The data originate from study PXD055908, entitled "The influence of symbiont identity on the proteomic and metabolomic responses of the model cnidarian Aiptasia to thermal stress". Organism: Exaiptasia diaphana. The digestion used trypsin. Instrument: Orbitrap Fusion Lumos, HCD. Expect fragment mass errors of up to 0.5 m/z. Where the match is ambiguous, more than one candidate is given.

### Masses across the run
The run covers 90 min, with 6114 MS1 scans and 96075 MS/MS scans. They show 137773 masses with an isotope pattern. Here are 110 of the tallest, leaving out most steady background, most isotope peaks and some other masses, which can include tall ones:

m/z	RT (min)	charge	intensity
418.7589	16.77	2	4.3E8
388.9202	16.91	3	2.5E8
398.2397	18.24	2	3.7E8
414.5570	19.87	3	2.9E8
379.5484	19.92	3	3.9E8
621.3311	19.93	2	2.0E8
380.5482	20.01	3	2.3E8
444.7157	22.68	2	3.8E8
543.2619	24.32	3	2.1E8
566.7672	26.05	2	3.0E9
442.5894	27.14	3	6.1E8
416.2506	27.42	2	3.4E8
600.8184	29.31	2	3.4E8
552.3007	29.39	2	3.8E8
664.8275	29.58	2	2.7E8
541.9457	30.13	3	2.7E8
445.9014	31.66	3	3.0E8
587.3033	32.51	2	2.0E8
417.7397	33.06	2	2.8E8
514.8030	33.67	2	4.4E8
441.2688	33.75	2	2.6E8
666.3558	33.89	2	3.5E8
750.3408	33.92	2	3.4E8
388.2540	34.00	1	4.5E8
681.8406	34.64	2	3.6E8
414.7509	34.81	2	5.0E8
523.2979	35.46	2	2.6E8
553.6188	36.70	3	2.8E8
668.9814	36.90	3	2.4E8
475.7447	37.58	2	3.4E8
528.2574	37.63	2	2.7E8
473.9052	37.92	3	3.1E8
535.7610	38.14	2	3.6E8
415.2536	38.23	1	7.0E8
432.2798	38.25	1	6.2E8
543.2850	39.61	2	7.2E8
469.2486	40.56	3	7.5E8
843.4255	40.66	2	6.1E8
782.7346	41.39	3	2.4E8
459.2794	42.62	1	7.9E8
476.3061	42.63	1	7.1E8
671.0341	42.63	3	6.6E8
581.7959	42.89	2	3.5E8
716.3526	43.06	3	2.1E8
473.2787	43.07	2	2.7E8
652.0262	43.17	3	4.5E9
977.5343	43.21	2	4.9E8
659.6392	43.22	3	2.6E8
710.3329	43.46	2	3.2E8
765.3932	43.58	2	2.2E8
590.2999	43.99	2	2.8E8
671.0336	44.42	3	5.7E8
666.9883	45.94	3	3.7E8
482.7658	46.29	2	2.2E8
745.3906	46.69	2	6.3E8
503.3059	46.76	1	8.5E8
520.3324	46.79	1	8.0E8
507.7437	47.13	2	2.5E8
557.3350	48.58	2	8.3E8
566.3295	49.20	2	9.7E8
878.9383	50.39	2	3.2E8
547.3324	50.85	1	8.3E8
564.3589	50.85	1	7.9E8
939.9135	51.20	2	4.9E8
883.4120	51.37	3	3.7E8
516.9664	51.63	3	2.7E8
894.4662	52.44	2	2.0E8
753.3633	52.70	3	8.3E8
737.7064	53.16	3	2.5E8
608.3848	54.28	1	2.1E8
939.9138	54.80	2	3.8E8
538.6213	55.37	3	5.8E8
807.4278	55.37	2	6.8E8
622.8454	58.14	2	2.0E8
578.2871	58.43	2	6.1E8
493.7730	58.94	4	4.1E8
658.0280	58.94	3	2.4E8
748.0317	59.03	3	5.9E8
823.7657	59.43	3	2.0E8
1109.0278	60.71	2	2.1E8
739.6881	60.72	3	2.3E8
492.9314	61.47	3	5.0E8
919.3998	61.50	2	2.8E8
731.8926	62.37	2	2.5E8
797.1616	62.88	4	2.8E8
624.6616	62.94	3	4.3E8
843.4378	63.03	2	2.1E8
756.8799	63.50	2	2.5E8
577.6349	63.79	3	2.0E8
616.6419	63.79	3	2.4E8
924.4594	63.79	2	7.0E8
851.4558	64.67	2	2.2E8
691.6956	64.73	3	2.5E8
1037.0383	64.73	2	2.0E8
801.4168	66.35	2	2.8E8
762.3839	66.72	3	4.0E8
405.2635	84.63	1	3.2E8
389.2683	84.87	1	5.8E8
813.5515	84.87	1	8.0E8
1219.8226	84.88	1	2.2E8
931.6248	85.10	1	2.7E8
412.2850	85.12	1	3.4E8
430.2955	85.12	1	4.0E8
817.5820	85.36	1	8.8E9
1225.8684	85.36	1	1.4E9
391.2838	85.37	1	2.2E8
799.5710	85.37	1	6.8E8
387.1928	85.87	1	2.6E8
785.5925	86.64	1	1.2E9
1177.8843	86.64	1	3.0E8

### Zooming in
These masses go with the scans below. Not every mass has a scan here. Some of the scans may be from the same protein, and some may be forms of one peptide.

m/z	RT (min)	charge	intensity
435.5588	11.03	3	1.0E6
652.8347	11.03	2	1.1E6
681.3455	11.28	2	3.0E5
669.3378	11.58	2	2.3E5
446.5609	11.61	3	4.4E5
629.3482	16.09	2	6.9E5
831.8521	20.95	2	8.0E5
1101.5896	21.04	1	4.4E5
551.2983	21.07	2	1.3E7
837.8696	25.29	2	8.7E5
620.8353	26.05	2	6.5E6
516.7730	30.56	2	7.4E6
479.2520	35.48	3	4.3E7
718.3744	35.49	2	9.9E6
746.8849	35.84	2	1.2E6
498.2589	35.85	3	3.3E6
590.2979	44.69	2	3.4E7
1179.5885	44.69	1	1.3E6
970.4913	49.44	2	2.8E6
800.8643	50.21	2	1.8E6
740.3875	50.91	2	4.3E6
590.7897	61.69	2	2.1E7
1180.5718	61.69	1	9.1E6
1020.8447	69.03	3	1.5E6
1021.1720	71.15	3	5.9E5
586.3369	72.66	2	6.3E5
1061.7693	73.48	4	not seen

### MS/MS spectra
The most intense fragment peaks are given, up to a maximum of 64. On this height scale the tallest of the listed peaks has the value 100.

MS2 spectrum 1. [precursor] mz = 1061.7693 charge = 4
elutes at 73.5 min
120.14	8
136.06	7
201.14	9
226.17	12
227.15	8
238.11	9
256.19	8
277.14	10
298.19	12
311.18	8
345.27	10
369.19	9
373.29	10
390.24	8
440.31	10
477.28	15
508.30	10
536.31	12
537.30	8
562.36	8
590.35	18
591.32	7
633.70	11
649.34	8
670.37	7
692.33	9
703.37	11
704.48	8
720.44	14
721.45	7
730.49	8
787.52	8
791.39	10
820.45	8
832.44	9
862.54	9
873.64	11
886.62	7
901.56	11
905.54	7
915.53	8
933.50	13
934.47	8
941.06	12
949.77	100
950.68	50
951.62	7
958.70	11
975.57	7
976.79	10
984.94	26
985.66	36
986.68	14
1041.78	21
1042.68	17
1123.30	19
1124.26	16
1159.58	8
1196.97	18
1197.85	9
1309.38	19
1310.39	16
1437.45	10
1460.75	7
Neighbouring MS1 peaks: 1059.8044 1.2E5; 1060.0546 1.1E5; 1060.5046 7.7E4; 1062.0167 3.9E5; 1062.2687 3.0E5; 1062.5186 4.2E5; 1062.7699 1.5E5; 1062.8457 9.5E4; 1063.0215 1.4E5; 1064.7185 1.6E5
Leading candidate: AEFEIIETPAEAAPSAPGAFYIAPPEDGSRPGSFFVNTYK
Confidence in the match: 90%
Source protein: DUF885 domain-containing protein (A0A913XYI4)
Fragment assignments: F immonium 120.14, Y immonium 136.06, b2 201.14, b4 477.28, y4-NH3 508.30, a5 562.36, b5 590.35, b5 M+1 591.32, b6 703.37, y13^2 730.49, b7 832.44, a8 905.54, b8-H2O 915.53, b8 933.50, b8 M+1 934.47, y17^2 949.77, y18^2 984.94, y19^2 1041.78, y20^2 1123.30, y10 1159.58, y21^2 1196.97, y24^2 1309.38

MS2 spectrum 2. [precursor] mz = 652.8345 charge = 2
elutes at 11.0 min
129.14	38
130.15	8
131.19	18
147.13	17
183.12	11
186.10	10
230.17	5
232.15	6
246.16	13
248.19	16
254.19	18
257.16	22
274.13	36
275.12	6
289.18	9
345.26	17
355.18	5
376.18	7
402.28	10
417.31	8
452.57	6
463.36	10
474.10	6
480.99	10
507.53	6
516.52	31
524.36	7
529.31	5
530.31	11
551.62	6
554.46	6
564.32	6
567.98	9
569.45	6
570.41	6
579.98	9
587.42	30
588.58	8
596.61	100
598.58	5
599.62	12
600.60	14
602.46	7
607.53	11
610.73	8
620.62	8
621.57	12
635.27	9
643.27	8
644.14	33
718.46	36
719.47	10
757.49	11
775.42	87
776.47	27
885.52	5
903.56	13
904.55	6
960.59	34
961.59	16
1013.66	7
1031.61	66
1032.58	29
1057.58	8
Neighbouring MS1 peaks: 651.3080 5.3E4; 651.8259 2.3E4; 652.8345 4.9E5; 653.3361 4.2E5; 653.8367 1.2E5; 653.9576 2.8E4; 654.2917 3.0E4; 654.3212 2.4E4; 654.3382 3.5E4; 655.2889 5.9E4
Leading candidate: IC(cam)AGKGPGTSGATK
Confidence in the match: 99%
Source protein: Uncharacterized protein (A0A913XLW4)
Fragment assignments: y1-H2O 129.14, y1 147.13, y2-H2O 230.17, a2 246.16, y2 248.19, b2 274.13, b3 345.26, y4 376.18, b4 402.28, y5 463.36, y11^2 480.99, y12^2 516.52, b12^2 529.31, b5 530.31, y6 564.32, b6-H2O 569.45, b6-NH3 570.41, b13^2 579.98, b6 587.42, b6 M+1 588.58, y13^2 596.61, prec-H2O^2 644.14, y8 718.46, y8 M+1 719.47, y9-H2O 757.49, y9 775.42, y9 M+1 776.47, y10-H2O 885.52, y10 903.56, y10 M+1 904.55, y11 960.59, y11 M+1 961.59, y12-H2O 1013.66, y12 1031.61, y12 M+1 1032.58, b12 1057.58

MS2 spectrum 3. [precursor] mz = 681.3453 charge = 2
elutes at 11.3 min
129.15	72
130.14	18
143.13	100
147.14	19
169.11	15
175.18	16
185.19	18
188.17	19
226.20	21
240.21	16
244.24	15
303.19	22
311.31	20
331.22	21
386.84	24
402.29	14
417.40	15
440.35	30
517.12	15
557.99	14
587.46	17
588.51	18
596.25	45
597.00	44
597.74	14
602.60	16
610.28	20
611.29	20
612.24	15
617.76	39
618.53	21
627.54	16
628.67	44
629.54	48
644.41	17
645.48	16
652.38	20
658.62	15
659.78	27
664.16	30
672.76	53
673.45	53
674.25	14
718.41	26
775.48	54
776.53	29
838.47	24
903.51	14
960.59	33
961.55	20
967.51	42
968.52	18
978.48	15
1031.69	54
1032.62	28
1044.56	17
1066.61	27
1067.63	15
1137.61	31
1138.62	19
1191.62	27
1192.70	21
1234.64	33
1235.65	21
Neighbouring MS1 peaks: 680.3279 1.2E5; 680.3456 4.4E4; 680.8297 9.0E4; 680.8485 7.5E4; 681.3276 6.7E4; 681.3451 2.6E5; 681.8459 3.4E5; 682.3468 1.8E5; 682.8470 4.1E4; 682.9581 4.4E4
Against scan 2, the neutral mass is about 57.02 Da heavier. Recurring here: that scan's y1, y8, y9, y10, y11, y12 and y13^2. Moved by the same mass, divided by the ion's charge: scan 2's b2 to 331.22, b3 to 402.29, b6 to 644.41, b12^2 to 557.99.
Leading candidate: (cam)-IC(cam)AGKGPGTSGATK
Confidence in the match: 80%
Source protein: Uncharacterized protein (A0A913XLW4), if the peptide is right
Fragment assignments: y1-H2O 129.15, a1 143.13, y1 147.14, a2 303.19, y7^2 311.31, b2 331.22, b3 402.29, b12^2 557.99, b5 or y13-H2O^2 587.46, y13^2 596.25, b6 644.41, prec-H2O^2 672.76, y8 718.41, y9 775.48, y9 M+1 776.53, y10 903.51, y11 960.59, y11 M+1 961.55, y12 1031.69, y12 M+1 1032.62, y13 1191.62, y13 M+1 1192.70

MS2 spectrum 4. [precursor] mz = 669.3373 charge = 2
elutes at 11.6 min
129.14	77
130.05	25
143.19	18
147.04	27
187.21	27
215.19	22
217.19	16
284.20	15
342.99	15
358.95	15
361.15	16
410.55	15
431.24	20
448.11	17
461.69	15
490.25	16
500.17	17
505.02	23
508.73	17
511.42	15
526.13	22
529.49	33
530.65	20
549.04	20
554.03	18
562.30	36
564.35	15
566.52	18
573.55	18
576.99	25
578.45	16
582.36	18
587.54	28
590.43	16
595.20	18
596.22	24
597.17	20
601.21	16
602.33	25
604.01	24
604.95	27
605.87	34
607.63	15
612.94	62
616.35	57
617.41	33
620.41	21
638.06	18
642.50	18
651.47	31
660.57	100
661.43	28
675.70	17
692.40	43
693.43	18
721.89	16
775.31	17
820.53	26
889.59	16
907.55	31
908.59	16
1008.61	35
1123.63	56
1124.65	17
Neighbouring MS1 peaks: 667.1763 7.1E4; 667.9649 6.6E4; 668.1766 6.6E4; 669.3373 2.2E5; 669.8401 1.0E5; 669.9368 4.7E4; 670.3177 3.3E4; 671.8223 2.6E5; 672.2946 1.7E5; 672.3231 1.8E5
Leading candidate: LTDTSKYTGSHK
Confidence in the match: 99%
Source protein: Uncharacterized protein (A0A913XLW4)
Fragment assignments: y1-H2O 129.14, a2 187.21, b2 215.19, y2 284.20, b4 431.24, a5 490.25, y9^2 505.02, y5 529.49, y10^2 562.30, y11^2 612.94, prec-H2O^2 660.57, y6 692.40, y6 M+1 693.43, y7 820.53, y8 907.55, y8 M+1 908.59, y9 1008.61, y10 1123.63, y10 M+1 1124.65

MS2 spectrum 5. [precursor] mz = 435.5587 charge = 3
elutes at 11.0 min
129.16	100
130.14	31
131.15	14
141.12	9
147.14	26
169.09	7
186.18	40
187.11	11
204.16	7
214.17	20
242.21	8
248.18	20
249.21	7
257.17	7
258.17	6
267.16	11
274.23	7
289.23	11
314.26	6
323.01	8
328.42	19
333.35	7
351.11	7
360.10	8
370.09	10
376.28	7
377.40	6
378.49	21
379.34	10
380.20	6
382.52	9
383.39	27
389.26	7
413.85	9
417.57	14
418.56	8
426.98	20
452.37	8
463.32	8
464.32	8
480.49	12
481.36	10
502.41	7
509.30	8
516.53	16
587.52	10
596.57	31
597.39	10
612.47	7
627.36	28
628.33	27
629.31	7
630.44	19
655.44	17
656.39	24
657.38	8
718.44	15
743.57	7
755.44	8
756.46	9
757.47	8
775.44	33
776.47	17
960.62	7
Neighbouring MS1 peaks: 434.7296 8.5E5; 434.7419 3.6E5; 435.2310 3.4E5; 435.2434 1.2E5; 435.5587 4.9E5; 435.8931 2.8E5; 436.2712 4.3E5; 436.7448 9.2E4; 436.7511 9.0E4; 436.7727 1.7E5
The same neutral mass as scan 2, in a different charge state and at about the same time. The peaks in common include scan 2's y2, y4, y5, y8, y9, y11, y12^2 and y13^2.
Leading candidate: IC(cam)AGKGPGTSGATK
Confidence in the match: 99%
Source protein: Uncharacterized protein (A0A913XLW4)
Fragment assignments: y1-H2O 129.16, y1 147.14, y2 248.18, b2 274.23, y4 376.28, y10^2 452.37, y5 463.32, y12^2 516.53, b6 or y13-H2O^2 587.52, y13^2 596.57, y8 718.44, y9 775.44, y9 M+1 776.47, y11 960.62

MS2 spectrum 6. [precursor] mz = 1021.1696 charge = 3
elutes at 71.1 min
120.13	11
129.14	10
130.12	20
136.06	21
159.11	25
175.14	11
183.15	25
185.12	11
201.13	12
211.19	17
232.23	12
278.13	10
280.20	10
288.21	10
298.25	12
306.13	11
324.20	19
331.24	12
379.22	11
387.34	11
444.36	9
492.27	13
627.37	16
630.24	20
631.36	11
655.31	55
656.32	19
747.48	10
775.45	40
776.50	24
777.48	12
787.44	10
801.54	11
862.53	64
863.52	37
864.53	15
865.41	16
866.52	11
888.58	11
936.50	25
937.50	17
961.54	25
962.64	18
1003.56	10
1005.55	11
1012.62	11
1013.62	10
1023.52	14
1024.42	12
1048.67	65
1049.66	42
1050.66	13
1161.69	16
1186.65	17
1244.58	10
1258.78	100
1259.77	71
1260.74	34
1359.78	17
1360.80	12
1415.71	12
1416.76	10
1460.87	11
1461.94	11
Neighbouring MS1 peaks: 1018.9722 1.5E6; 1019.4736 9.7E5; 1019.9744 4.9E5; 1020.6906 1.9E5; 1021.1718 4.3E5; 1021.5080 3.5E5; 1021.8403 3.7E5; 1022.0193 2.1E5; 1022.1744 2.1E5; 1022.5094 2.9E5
Leading candidate: HGEPAYPLASYGN(deam)GWTTPISVSPSFIVGR
Confidence in the match: 85%
Source protein: Ammonium transporter (A0A913X9H8)
Fragment assignments: F immonium 120.13, Y immonium 136.06, W immonium 159.11, y1 175.14, b4^2 211.19, y2 232.23, b3-H2O 306.13, b3 324.20, y3 331.24, y4 444.36, b5 492.27, a6 627.37, b6 655.31, b6 M+1 656.32, y7 775.45, y7 M+1 776.50, b15^2 801.54, y8 862.53, y8 M+1 863.52, b8 865.41, b8 M+1 866.52, b9 936.50, b9 M+1 937.50, y9 961.54, y9 M+1 962.64, b10-H2O 1005.55, b10 1023.52, y10 1048.67, y10 M+1 1049.66, y11 1161.69, b11 1186.65, y12 1258.78, y12 M+1 1259.77, y13 1359.78, y13 M+1 1360.80, b14 or b27^2 1415.71, y14 1460.87, y14 M+1 1461.94

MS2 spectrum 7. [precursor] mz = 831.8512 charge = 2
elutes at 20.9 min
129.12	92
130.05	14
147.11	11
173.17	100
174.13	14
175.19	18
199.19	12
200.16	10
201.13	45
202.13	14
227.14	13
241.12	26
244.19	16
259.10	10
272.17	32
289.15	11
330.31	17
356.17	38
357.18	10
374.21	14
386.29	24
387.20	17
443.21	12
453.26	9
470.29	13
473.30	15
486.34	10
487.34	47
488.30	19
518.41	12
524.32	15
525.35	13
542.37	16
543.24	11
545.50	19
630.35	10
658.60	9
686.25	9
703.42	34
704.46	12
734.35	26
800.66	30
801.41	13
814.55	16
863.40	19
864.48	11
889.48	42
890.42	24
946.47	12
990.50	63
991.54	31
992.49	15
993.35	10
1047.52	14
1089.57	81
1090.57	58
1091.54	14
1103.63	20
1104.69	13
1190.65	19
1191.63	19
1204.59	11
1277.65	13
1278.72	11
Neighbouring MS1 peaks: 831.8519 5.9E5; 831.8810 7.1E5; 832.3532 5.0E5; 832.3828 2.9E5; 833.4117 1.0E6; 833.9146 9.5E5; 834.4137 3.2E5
Leading candidate: SIEEDPEESENDAAK
Confidence in the match: 99%
Source protein: Uncharacterized protein (A0A913XKT0)
Fragment assignments: y1-H2O 129.12, y1 147.11, a2 173.17, b2 201.13, y3-NH3 272.17, y3 289.15, b3 330.31, y4-H2O 386.29, y5 518.41, y10^2 545.50, y6-NH3 630.35, y7 734.35, y8 863.40, y8 M+1 864.48, y9 992.49, y9 M+1 993.35, y10 1089.57, y10 M+1 1090.57, y11 1204.59

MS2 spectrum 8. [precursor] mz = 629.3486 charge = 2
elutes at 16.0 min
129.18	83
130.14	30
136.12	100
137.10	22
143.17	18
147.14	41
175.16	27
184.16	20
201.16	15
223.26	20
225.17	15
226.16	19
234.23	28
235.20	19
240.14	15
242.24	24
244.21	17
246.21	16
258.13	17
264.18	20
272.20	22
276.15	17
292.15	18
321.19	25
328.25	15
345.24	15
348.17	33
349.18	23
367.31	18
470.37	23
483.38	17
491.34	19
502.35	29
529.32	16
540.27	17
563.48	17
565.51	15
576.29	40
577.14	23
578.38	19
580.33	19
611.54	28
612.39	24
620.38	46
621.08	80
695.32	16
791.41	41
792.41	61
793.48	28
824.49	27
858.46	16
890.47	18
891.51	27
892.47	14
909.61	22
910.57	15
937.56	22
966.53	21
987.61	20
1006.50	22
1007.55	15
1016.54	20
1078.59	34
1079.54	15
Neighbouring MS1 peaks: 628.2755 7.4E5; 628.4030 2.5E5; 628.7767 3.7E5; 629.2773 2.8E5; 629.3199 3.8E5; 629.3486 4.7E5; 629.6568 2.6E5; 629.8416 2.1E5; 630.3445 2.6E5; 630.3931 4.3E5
Leading candidate: QRANPISGISSK
Confidence in the match: 99%
Source protein: Cytochrome c oxidase subunit IV (A0A913WS89)
Fragment assignments: y1-H2O 129.18, y1 147.14, y2 234.23, y3 321.19, a3 328.25, b4 470.37, y5 491.34, y11^2 565.51, y6 578.38, prec-H2O^2 620.38, b8 824.49, a9 909.61, b9 937.56, b10-H2O 1006.50

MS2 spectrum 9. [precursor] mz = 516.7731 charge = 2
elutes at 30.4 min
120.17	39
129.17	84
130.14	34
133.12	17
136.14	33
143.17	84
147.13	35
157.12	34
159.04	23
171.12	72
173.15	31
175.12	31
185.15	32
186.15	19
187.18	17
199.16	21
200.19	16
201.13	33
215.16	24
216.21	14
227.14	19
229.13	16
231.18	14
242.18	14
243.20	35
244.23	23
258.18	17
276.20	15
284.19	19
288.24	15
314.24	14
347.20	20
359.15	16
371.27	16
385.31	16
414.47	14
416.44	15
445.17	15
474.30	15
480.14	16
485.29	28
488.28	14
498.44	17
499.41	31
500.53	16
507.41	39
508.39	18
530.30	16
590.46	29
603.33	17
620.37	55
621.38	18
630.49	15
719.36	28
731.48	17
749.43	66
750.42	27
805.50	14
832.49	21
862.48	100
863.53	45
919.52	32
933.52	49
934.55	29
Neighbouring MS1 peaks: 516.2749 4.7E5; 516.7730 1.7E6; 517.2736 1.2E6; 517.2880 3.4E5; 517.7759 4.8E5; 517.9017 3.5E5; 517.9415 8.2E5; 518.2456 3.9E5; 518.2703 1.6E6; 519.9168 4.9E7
Leading candidate: VALELC(cam)AEK
Confidence in the match: 99%
Source protein: Uncharacterized protein (A0A913XLW4)
Fragment assignments: y1-H2O 129.17, a2 143.17, y1 147.13, b2 171.12, y2-H2O 258.18, y2 276.20, b3 284.19, y3 347.20, a4 385.31, y4 507.41, y5-NH3 603.33, y5 620.37, y5 M+1 621.38, y6 749.43, y6 M+1 750.42, y7 862.48, y7 M+1 863.53, y8 933.52, y8 M+1 934.55

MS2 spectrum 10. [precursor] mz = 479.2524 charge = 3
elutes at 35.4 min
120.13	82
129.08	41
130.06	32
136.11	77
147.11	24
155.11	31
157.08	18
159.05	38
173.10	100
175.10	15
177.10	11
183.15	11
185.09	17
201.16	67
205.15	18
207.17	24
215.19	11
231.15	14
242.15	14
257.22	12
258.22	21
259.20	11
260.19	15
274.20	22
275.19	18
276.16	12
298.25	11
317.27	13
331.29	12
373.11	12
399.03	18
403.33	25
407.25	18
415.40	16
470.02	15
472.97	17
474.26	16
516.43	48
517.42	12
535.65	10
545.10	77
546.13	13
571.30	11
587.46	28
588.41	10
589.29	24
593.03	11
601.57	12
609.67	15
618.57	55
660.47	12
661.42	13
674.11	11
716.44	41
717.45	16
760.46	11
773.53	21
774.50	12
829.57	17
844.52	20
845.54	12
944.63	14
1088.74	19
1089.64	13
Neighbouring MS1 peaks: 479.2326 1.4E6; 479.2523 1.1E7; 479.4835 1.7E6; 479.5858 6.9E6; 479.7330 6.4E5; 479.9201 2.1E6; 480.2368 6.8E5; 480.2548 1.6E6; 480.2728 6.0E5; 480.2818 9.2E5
Leading candidate: AEFGSDLEALKQK
Confidence in the match: 99%
Source protein: Cytochrome c oxidase subunit IV (A0A913WS89)
Fragment assignments: F immonium 120.13, y1-H2O 129.08, y1 147.11, a2 173.10, b2-H2O 183.15, b2 201.16, y2-H2O 257.22, y2-NH3 258.22, y2 275.19, y3 403.33, y7^2 415.40, y8^2 472.97, b5-H2O 474.26, y4 516.43, y10^2 545.10, y5 587.46, y5 M+1 588.41, b6-H2O 589.29, y11^2 618.57, y6 716.44, y6 M+1 717.45, y7 829.57, y8 944.63, y10 1088.74, y10 M+1 1089.64

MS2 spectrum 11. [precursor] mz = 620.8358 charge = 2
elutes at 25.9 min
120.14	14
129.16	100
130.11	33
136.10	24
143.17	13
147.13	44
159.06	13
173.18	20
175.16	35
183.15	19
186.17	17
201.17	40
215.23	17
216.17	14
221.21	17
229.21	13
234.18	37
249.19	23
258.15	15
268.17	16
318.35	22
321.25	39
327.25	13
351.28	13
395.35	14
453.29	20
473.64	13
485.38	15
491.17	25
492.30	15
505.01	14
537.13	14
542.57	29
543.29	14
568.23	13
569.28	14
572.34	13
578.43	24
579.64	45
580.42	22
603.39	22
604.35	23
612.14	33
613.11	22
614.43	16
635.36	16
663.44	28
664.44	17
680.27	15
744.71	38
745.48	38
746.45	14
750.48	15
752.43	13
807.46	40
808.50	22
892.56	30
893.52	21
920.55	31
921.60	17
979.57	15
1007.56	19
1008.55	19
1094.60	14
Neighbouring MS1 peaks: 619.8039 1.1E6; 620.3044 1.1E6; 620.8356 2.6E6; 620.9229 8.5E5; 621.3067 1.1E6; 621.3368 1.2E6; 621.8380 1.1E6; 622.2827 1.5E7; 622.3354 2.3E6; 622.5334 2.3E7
Compared with scan 8, this peptide measures about 17.03 Da lighter. Recurring here: that scan's y1, y2, y3 and y6. Shifted by that mass: scan 8's b4 to 453.29, b8 to 807.46, b9 to 920.55.
Leading candidate: (pyro)-QRANPISGISSK
Confidence in the match: 99%
Source protein: Cytochrome c oxidase subunit IV (A0A913WS89)
Fragment assignments: y1-H2O 129.16, y1 147.13, y2 234.18, b2 268.17, y3 321.25, b4 453.29, y6 578.43, prec-H2O^2 612.14, b6 663.44, b7 750.48, b8 807.46, b8 M+1 808.50, a9 892.56, b9 920.55, b9 M+1 921.60, a10 979.57, b10 1007.56, b11 1094.60

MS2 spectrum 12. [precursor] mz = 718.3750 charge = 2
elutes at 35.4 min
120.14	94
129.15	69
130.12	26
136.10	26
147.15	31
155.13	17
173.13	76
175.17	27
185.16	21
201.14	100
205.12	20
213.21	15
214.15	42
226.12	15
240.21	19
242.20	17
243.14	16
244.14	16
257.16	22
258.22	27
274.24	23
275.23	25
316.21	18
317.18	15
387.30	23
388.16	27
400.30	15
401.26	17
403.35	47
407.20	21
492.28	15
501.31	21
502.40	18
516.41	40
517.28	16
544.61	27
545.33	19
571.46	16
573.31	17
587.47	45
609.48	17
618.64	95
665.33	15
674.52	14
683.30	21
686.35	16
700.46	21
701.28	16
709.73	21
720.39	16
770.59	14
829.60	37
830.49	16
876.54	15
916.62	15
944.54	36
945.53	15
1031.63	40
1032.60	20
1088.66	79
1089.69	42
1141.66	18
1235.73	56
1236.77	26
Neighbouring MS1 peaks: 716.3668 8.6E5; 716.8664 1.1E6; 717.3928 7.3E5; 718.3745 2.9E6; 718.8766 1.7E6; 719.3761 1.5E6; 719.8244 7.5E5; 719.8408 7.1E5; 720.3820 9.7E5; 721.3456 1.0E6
The same neutral mass as scan 10, at another charge and at about the same time. The peaks in common include that scan's y2, y3, y4, y5, y7, y8, y10 and y11^2.
Leading candidate: AEFGSDLEALKQK
Confidence in the match: 99%
Source protein: Cytochrome c oxidase subunit IV (A0A913WS89)
Fragment assignments: F immonium 120.14, y1-H2O 129.15, y1 147.15, a2 173.13, b2 201.14, y2-H2O 257.16, y2-NH3 258.22, y2 275.23, b4-H2O 387.30, y3 403.35, b5 492.28, y4 516.41, y4 M+1 517.28, y5 587.47, y11^2 618.64, b7 720.39, y7 829.60, y7 M+1 830.49, y8 944.54, y8 M+1 945.53, y9 1031.63, y9 M+1 1032.60, y10 1088.66, y10 M+1 1089.69, y11 1235.73, y11 M+1 1236.77

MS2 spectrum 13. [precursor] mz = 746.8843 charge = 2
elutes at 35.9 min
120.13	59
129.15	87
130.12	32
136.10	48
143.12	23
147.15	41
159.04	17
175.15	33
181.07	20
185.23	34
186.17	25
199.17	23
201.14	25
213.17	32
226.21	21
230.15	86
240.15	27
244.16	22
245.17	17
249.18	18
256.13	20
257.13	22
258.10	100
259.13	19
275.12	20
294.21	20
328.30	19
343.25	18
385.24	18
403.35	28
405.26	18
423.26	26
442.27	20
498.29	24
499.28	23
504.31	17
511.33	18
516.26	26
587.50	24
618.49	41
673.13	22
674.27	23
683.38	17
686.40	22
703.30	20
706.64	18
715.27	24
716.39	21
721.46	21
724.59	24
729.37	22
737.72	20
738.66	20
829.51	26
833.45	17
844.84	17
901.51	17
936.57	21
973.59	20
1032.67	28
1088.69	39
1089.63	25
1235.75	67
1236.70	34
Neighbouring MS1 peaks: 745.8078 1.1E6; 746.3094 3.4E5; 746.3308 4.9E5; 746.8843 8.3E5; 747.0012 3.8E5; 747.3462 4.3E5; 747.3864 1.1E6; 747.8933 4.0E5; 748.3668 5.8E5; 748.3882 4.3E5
Relative to scan 12, this peptide measures about 57.02 Da heavier. The peaks in common include scan 12's y1, y2, y3, y5, y7, y10, y11 and y11^2. Shifted by that mass: that scan's b2 to 258.10.
Leading candidate: (cam)-AEFGSDLEALKQK
Confidence in the match: 85%
Source protein: Cytochrome c oxidase subunit IV (A0A913WS89)
Fragment assignments: F immonium 120.13, b1 129.15, y1 147.15, a2 230.15, b2-H2O 240.15, b2 258.10, y2 275.12, y3-H2O 385.24, y3 403.35, b3 405.26, y5 587.50, y11^2 618.49, y7 829.51, y10 1088.69, y10 M+1 1089.63, y11 1235.75, y11 M+1 1236.70

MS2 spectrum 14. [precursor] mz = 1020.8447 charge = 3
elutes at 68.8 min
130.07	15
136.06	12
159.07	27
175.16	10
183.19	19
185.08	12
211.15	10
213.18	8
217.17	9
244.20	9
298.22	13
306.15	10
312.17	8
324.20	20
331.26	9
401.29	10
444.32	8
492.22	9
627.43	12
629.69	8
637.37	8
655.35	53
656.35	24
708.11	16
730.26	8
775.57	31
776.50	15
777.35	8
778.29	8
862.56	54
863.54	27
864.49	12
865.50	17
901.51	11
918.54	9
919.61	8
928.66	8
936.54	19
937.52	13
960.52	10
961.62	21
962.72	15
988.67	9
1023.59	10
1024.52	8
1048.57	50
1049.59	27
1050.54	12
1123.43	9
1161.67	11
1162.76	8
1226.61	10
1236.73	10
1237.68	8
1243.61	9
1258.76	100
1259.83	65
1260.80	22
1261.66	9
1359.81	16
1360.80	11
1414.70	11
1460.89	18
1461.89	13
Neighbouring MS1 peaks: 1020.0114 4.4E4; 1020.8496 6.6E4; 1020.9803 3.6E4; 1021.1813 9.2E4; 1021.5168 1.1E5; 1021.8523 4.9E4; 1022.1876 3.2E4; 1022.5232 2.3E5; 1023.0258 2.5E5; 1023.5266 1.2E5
Against scan 6, the neutral mass is about 0.97 Da lighter. Shared peaks include scan 6's y7, y8, y9, y10, y11, y12, y13 and y14.
Leading candidate: HGEPAYPLASYGNGWTTPISVSPSFIVGR
Confidence in the match: 99%
Source protein: Ammonium transporter (A0A913X9H8)
Fragment assignments: Y immonium 136.06, W immonium 159.07, y1 175.16, b4^2 211.15, b3-H2O 306.15, b3 324.20, y3 331.26, y4 444.32, b5 492.22, b6-H2O 637.37, b6 655.35, b6 M+1 656.35, b14^2 708.11, y7 775.57, y7 M+1 776.50, y8 862.56, y8 M+1 863.54, b8 865.50, b9-H2O 918.54, b9 936.54, b9 M+1 937.52, y9 961.62, y9 M+1 962.72, b10 1023.59, y10 1048.57, y10 M+1 1049.59, y11 1161.67, y11 M+1 1162.76, b24-H2O^2 or b12-NH3 1226.61, b12 1243.61, y12 1258.76, y12 M+1 1259.83, y13 1359.81, y13 M+1 1360.80, b14 1414.70, y14 1460.89, y14 M+1 1461.89

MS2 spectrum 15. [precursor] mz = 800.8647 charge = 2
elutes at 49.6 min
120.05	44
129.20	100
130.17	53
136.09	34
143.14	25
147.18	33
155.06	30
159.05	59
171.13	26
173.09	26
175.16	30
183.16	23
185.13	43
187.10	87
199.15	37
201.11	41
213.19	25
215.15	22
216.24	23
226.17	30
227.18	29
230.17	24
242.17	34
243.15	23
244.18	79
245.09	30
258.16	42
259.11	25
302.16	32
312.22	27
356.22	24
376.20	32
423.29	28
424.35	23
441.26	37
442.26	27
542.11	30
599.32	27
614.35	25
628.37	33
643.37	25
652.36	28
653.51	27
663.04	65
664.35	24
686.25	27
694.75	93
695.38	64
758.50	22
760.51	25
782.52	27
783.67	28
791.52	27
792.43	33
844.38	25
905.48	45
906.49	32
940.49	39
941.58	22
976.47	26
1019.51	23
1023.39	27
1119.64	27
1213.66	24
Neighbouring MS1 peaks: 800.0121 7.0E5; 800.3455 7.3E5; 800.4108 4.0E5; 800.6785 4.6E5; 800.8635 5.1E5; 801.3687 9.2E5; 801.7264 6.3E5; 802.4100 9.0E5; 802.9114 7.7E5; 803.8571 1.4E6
Leading candidate: no confident match

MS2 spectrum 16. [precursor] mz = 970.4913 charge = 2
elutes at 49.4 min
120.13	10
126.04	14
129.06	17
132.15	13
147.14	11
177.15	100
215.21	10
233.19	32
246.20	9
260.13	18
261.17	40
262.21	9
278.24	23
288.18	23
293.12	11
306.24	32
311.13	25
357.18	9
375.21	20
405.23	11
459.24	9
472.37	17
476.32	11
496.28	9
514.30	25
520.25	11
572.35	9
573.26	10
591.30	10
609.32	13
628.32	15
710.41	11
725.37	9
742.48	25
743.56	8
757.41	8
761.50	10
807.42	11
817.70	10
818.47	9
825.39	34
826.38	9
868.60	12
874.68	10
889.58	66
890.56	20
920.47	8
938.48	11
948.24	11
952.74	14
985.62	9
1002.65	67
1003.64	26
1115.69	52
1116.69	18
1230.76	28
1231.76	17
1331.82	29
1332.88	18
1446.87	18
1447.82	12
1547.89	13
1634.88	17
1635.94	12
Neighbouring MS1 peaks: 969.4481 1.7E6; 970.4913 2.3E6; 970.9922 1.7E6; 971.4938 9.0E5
Leading candidate: (cam)-FTSTDTDIIFNRPEVK
Confidence in the match: 75%
Source protein: Uncharacterized protein (A0A913XLW4), if the peptide is right
Fragment assignments: F immonium 120.13, y1 147.14, a1 177.15, y2 246.20, a2 278.24, b2-H2O 288.18, b2 306.24, b3-H2O or y3 375.21, y4 472.37, b4-H2O 476.32, b5-H2O 591.30, b5 609.32, y5 628.32, b6 710.41, y6-NH3 725.37, y6 742.48, y6 M+1 743.56, b7-H2O 807.42, b7 825.39, b7 M+1 826.38, y15^2 868.60, y7 889.58, y7 M+1 890.56, b8-H2O 920.47, b8 938.48, y8-NH3 985.62, y8 1002.65, y8 M+1 1003.64, y9 1115.69, y9 M+1 1116.69, y10 1230.76, y10 M+1 1231.76, y11 1331.82, y11 M+1 1332.88, y12 1446.87, y12 M+1 1447.82, y13 1547.89, y14 1634.88, y14 M+1 1635.94

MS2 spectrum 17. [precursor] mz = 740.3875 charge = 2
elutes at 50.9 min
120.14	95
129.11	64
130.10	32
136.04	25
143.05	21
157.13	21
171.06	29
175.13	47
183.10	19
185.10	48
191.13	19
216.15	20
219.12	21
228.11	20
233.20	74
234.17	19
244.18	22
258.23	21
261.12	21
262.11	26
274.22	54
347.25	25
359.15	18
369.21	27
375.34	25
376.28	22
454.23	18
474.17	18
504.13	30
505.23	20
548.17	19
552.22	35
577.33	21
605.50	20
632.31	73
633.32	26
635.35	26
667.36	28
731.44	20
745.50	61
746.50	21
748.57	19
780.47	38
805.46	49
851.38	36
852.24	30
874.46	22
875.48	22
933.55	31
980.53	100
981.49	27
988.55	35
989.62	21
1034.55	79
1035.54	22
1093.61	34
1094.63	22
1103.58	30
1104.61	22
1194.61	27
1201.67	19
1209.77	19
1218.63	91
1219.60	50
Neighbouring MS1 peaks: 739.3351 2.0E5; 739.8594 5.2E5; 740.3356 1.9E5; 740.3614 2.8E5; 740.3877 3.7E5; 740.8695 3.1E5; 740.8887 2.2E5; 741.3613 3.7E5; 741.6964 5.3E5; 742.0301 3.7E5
Leading candidate: LATTIEAIDYDVR
Confidence in the match: 99%
Source protein: Radial spoke head protein 9 homolog (A0A913XSW8)
Fragment assignments: Y immonium 136.04, a2 or y1-H2O 157.13, y1 175.13, b2 185.10, a3 258.23, y2 274.22, b4-H2O 369.21, y4 552.22, y5 667.36, prec-H2O^2 731.44, y6 780.47, y7 851.38, y8 980.53, y8 M+1 981.49, y9 1093.61, y9 M+1 1094.63, y10 1194.61

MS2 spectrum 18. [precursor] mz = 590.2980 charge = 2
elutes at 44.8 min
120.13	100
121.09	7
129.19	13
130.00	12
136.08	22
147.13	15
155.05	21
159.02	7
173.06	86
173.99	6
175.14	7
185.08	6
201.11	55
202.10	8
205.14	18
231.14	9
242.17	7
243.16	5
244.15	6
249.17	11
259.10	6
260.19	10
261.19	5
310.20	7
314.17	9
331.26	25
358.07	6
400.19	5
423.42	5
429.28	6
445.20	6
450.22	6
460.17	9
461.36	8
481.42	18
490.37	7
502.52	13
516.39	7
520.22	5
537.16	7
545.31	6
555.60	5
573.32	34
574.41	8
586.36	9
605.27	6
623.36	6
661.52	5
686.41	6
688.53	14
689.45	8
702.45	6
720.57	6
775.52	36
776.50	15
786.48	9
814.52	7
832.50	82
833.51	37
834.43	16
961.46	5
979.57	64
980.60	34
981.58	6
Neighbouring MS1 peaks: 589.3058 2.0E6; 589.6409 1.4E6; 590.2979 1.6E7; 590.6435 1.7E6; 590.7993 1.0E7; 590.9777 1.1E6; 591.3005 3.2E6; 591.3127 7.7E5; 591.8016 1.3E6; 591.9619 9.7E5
Against scan 10, the neutral mass is about 256.15 Da lighter. Shared peaks include that scan's b2 and y1. Shifted by that mass: scan 10's y4 to 260.19 (y2 here), y5 to 331.26 (y3 here), y6 to 460.17 (y4 here), y7 to 573.32 (y5 here), y8 to 688.53 (y6 here).
Leading candidate: AEFGSDLEALK
Confidence in the match: 99%
Source protein: Cytochrome c oxidase subunit IV (A0A913WS89)
Fragment assignments: F immonium 120.13, y1-H2O 129.19, y1 147.13, a2 173.06, b2 201.11, y2-H2O 242.17, y2 260.19, y3-NH3 314.17, y3 331.26, y4 460.17, y9-H2O^2 481.42, y9^2 490.37, y5 573.32, y5 M+1 574.41, y6 688.53, y6 M+1 689.45, b7-H2O 702.45, y7 775.52, y7 M+1 776.50, y8-H2O 814.52, y8 832.50, y8 M+1 833.51, y9-H2O 961.46, y9 979.57, y9 M+1 980.60

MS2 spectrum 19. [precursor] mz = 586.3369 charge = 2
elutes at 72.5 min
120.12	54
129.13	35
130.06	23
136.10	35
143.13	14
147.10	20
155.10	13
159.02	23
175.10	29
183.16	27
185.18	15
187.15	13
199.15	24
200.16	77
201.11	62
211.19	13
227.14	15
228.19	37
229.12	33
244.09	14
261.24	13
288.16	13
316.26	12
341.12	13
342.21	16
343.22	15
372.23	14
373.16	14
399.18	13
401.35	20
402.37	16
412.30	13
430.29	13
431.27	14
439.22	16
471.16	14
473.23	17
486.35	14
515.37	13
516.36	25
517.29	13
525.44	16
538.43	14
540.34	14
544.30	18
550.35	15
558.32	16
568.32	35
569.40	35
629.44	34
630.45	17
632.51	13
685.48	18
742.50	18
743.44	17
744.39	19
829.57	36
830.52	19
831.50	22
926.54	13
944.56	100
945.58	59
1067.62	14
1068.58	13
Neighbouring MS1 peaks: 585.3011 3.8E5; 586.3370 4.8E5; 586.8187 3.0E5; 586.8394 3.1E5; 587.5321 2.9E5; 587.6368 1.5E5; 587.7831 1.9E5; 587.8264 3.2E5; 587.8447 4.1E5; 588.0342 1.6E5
Leading candidate: NLDSLLDLIR
Confidence in the match: 99%
Source protein: Amino acid transporter (A0A913XFP8)
Fragment assignments: y1 175.10, a2 200.16, b2-NH3 211.19, b2 228.19, y2 288.16, b3 343.22, y3 401.35, b4-H2O 412.30, b4 430.29, a5 515.37, y4 516.36, y5 629.44, y5 M+1 630.45, y6 742.50, y7 829.57, y7 M+1 830.52, y8-H2O 926.54, y8 944.56, y8 M+1 945.58

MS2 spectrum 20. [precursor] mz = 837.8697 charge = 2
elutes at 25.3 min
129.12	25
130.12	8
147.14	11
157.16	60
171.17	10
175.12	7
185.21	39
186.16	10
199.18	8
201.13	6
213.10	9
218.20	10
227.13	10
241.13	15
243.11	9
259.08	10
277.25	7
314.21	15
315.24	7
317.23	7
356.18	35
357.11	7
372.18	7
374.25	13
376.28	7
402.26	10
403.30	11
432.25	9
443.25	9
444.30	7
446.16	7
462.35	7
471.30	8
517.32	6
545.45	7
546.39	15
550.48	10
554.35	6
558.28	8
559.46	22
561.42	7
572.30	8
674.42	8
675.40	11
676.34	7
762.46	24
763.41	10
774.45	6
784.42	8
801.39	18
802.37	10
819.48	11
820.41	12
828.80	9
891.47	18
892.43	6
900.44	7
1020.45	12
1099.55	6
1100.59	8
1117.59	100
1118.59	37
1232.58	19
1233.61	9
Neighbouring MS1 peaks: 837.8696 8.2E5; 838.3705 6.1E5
Leading candidate: AIEEDPEESENDVAK
Confidence in the match: 99%
Source protein: Uncharacterized protein (A0A913XKT0)
Fragment assignments: y1-H2O 129.12, y1 147.14, a2 157.16, b2 185.21, y2-NH3 201.13, y2 218.20, b3 314.21, y3 317.23, y4 432.25, b4 443.25, y5 546.39, y10-H2O^2 550.48, b5 558.28, y10^2 559.46, y6 675.40, y6 M+1 676.34, y7 762.46, y7 M+1 763.41, b7 784.42, prec-H2O^2 828.80, y8 891.47, y8 M+1 892.43, y9 1020.45, y10-H2O 1099.55, y10-NH3 1100.59, y10 1117.59, y10 M+1 1118.59, y11 1232.58, y11 M+1 1233.61

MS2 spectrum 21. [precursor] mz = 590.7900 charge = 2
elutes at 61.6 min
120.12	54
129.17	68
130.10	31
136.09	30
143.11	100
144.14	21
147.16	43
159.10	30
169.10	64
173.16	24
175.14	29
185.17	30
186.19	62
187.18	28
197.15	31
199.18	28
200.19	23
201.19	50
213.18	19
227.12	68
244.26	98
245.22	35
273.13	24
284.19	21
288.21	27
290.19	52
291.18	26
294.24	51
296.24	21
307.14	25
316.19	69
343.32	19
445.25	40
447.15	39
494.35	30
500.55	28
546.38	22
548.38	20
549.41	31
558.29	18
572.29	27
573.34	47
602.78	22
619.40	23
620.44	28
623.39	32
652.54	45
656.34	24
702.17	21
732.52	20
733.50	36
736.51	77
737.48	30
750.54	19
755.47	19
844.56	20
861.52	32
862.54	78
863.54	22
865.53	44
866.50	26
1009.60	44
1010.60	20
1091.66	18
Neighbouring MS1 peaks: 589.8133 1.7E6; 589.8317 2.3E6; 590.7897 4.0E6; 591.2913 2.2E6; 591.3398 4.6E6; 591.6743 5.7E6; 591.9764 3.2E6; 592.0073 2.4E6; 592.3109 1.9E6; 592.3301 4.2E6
Leading candidate: (ac)-SDAELETVFK
Confidence in the match: 99%
Source protein: Uncharacterized protein (A0A913XLW4)
Fragment assignments: F immonium 120.12, y1-H2O 129.17, y1 147.16, b2-H2O 227.12, a3 288.21, y2 294.24, b3 316.19, b4 445.25, y4 494.35, b5 558.29, y5 623.39, y6 736.51, y6 M+1 737.48, y7 865.53, y7 M+1 866.50

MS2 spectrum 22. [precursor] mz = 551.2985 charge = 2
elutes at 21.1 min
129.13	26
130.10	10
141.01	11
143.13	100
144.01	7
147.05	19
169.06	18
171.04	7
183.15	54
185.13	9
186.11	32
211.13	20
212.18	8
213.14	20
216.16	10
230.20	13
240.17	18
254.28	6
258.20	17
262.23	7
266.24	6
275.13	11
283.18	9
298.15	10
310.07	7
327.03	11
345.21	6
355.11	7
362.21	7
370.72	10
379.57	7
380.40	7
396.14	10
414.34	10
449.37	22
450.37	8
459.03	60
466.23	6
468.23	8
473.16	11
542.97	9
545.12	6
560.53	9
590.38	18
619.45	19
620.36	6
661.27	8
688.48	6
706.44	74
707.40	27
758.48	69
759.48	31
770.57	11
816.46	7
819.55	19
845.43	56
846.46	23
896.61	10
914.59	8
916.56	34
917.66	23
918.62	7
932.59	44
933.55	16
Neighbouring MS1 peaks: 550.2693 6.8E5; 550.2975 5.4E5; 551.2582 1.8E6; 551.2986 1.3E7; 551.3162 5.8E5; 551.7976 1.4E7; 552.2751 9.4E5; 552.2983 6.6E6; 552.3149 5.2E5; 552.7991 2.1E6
Leading candidate: ANPISGISSKQ
Confidence in the match: 99%
Source protein: Cytochrome c oxidase subunit IV (A0A913WS89)
Fragment assignments: y1-H2O 129.13, y1 147.05, b2-NH3 169.06, b2 186.11, y2-NH3 258.20, b3-NH3 266.24, y2 275.13, b3 283.18, y3-NH3 345.21, y3 362.21, b4 396.14, y4 449.37, y4 M+1 450.37, y9^2 459.03, b5-NH3 466.23, y6 619.45, y6 M+1 620.36, y7-H2O 688.48, y7 706.44, y7 M+1 707.40, y8 819.55, y9 916.56, y9 M+1 917.66

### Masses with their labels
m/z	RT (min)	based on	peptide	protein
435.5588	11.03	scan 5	IC(cam)AGKGPGTSGATK	Uncharacterized protein (A0A913XLW4)
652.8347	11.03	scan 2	IC(cam)AGKGPGTSGATK	Uncharacterized protein (A0A913XLW4)
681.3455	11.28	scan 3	(cam)-IC(cam)AGKGPGTSGATK (uncertain)	Uncharacterized protein (A0A913XLW4), if the peptide is right
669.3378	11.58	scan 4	LTDTSKYTGSHK	Uncharacterized protein (A0A913XLW4)
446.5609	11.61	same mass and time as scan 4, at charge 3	LTDTSKYTGSHK	Uncharacterized protein (A0A913XLW4)
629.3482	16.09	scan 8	QRANPISGISSK	Cytochrome c oxidase subunit IV (A0A913WS89)
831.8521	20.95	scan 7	SIEEDPEESENDAAK	Uncharacterized protein (A0A913XKT0)
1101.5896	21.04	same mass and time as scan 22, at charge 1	ANPISGISSKQ	Cytochrome c oxidase subunit IV (A0A913WS89)
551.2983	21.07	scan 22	ANPISGISSKQ	Cytochrome c oxidase subunit IV (A0A913WS89)
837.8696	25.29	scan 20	AIEEDPEESENDVAK	Uncharacterized protein (A0A913XKT0)
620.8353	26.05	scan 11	(pyro)-QRANPISGISSK	Cytochrome c oxidase subunit IV (A0A913WS89)
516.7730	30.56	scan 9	VALELC(cam)AEK	Uncharacterized protein (A0A913XLW4)
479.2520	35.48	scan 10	AEFGSDLEALKQK	Cytochrome c oxidase subunit IV (A0A913WS89)
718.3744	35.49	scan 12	AEFGSDLEALKQK	Cytochrome c oxidase subunit IV (A0A913WS89)
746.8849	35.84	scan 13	(cam)-AEFGSDLEALKQK	Cytochrome c oxidase subunit IV (A0A913WS89)
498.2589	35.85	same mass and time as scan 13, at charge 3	(cam)-AEFGSDLEALKQK	Cytochrome c oxidase subunit IV (A0A913WS89)
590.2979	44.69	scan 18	AEFGSDLEALK	Cytochrome c oxidase subunit IV (A0A913WS89)
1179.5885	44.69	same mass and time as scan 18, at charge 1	AEFGSDLEALK	Cytochrome c oxidase subunit IV (A0A913WS89)
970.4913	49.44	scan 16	(cam)-FTSTDTDIIFNRPEVK (uncertain)	Uncharacterized protein (A0A913XLW4), if the peptide is right
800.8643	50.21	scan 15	unknown	-
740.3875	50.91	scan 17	LATTIEAIDYDVR	Radial spoke head protein 9 homolog (A0A913XSW8)
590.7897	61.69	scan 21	(ac)-SDAELETVFK	Uncharacterized protein (A0A913XLW4)
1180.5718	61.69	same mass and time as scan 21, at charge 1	(ac)-SDAELETVFK	Uncharacterized protein (A0A913XLW4)
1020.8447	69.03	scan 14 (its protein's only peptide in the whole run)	HGEPAYPLASYGNGWTTPISVSPSFIVGR	Ammonium transporter (A0A913X9H8) (rests on one peptide)
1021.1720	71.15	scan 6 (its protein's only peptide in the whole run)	HGEPAYPLASYGN(deam)GWTTPISVSPSFIVGR	Ammonium transporter (A0A913X9H8) (rests on one peptide)
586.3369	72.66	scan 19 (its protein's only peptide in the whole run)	NLDSLLDLIR	Amino acid transporter (A0A913XFP8) (rests on one peptide)
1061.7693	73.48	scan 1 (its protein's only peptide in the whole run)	AEFEIIETPAEAAPSAPGAFYIAPPEDGSRPGSFFVNTYK	DUF885 domain-containing protein (A0A913XYI4) (rests on one peptide)

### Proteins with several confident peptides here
- Scans 2, 4, 5, 9 and 21: 4 peptides of Uncharacterized protein (A0A913XLW4). These scans cover residues 2-11, 75-83, 98-111 and 121-132 of its 172 residues. Scans 3 and 16 may belong here too.
- Scans 7 and 20: 2 peptides of Uncharacterized protein (A0A913XKT0). These scans cover residues 35-49 and 56-70 of its 114 residues.
- Scans 8, 10, 11, 12, 13, 18 and 22: 4 peptides of Cytochrome c oxidase subunit IV (A0A913WS89). These scans cover residues 32-44 and 127-139 of its 139 residues.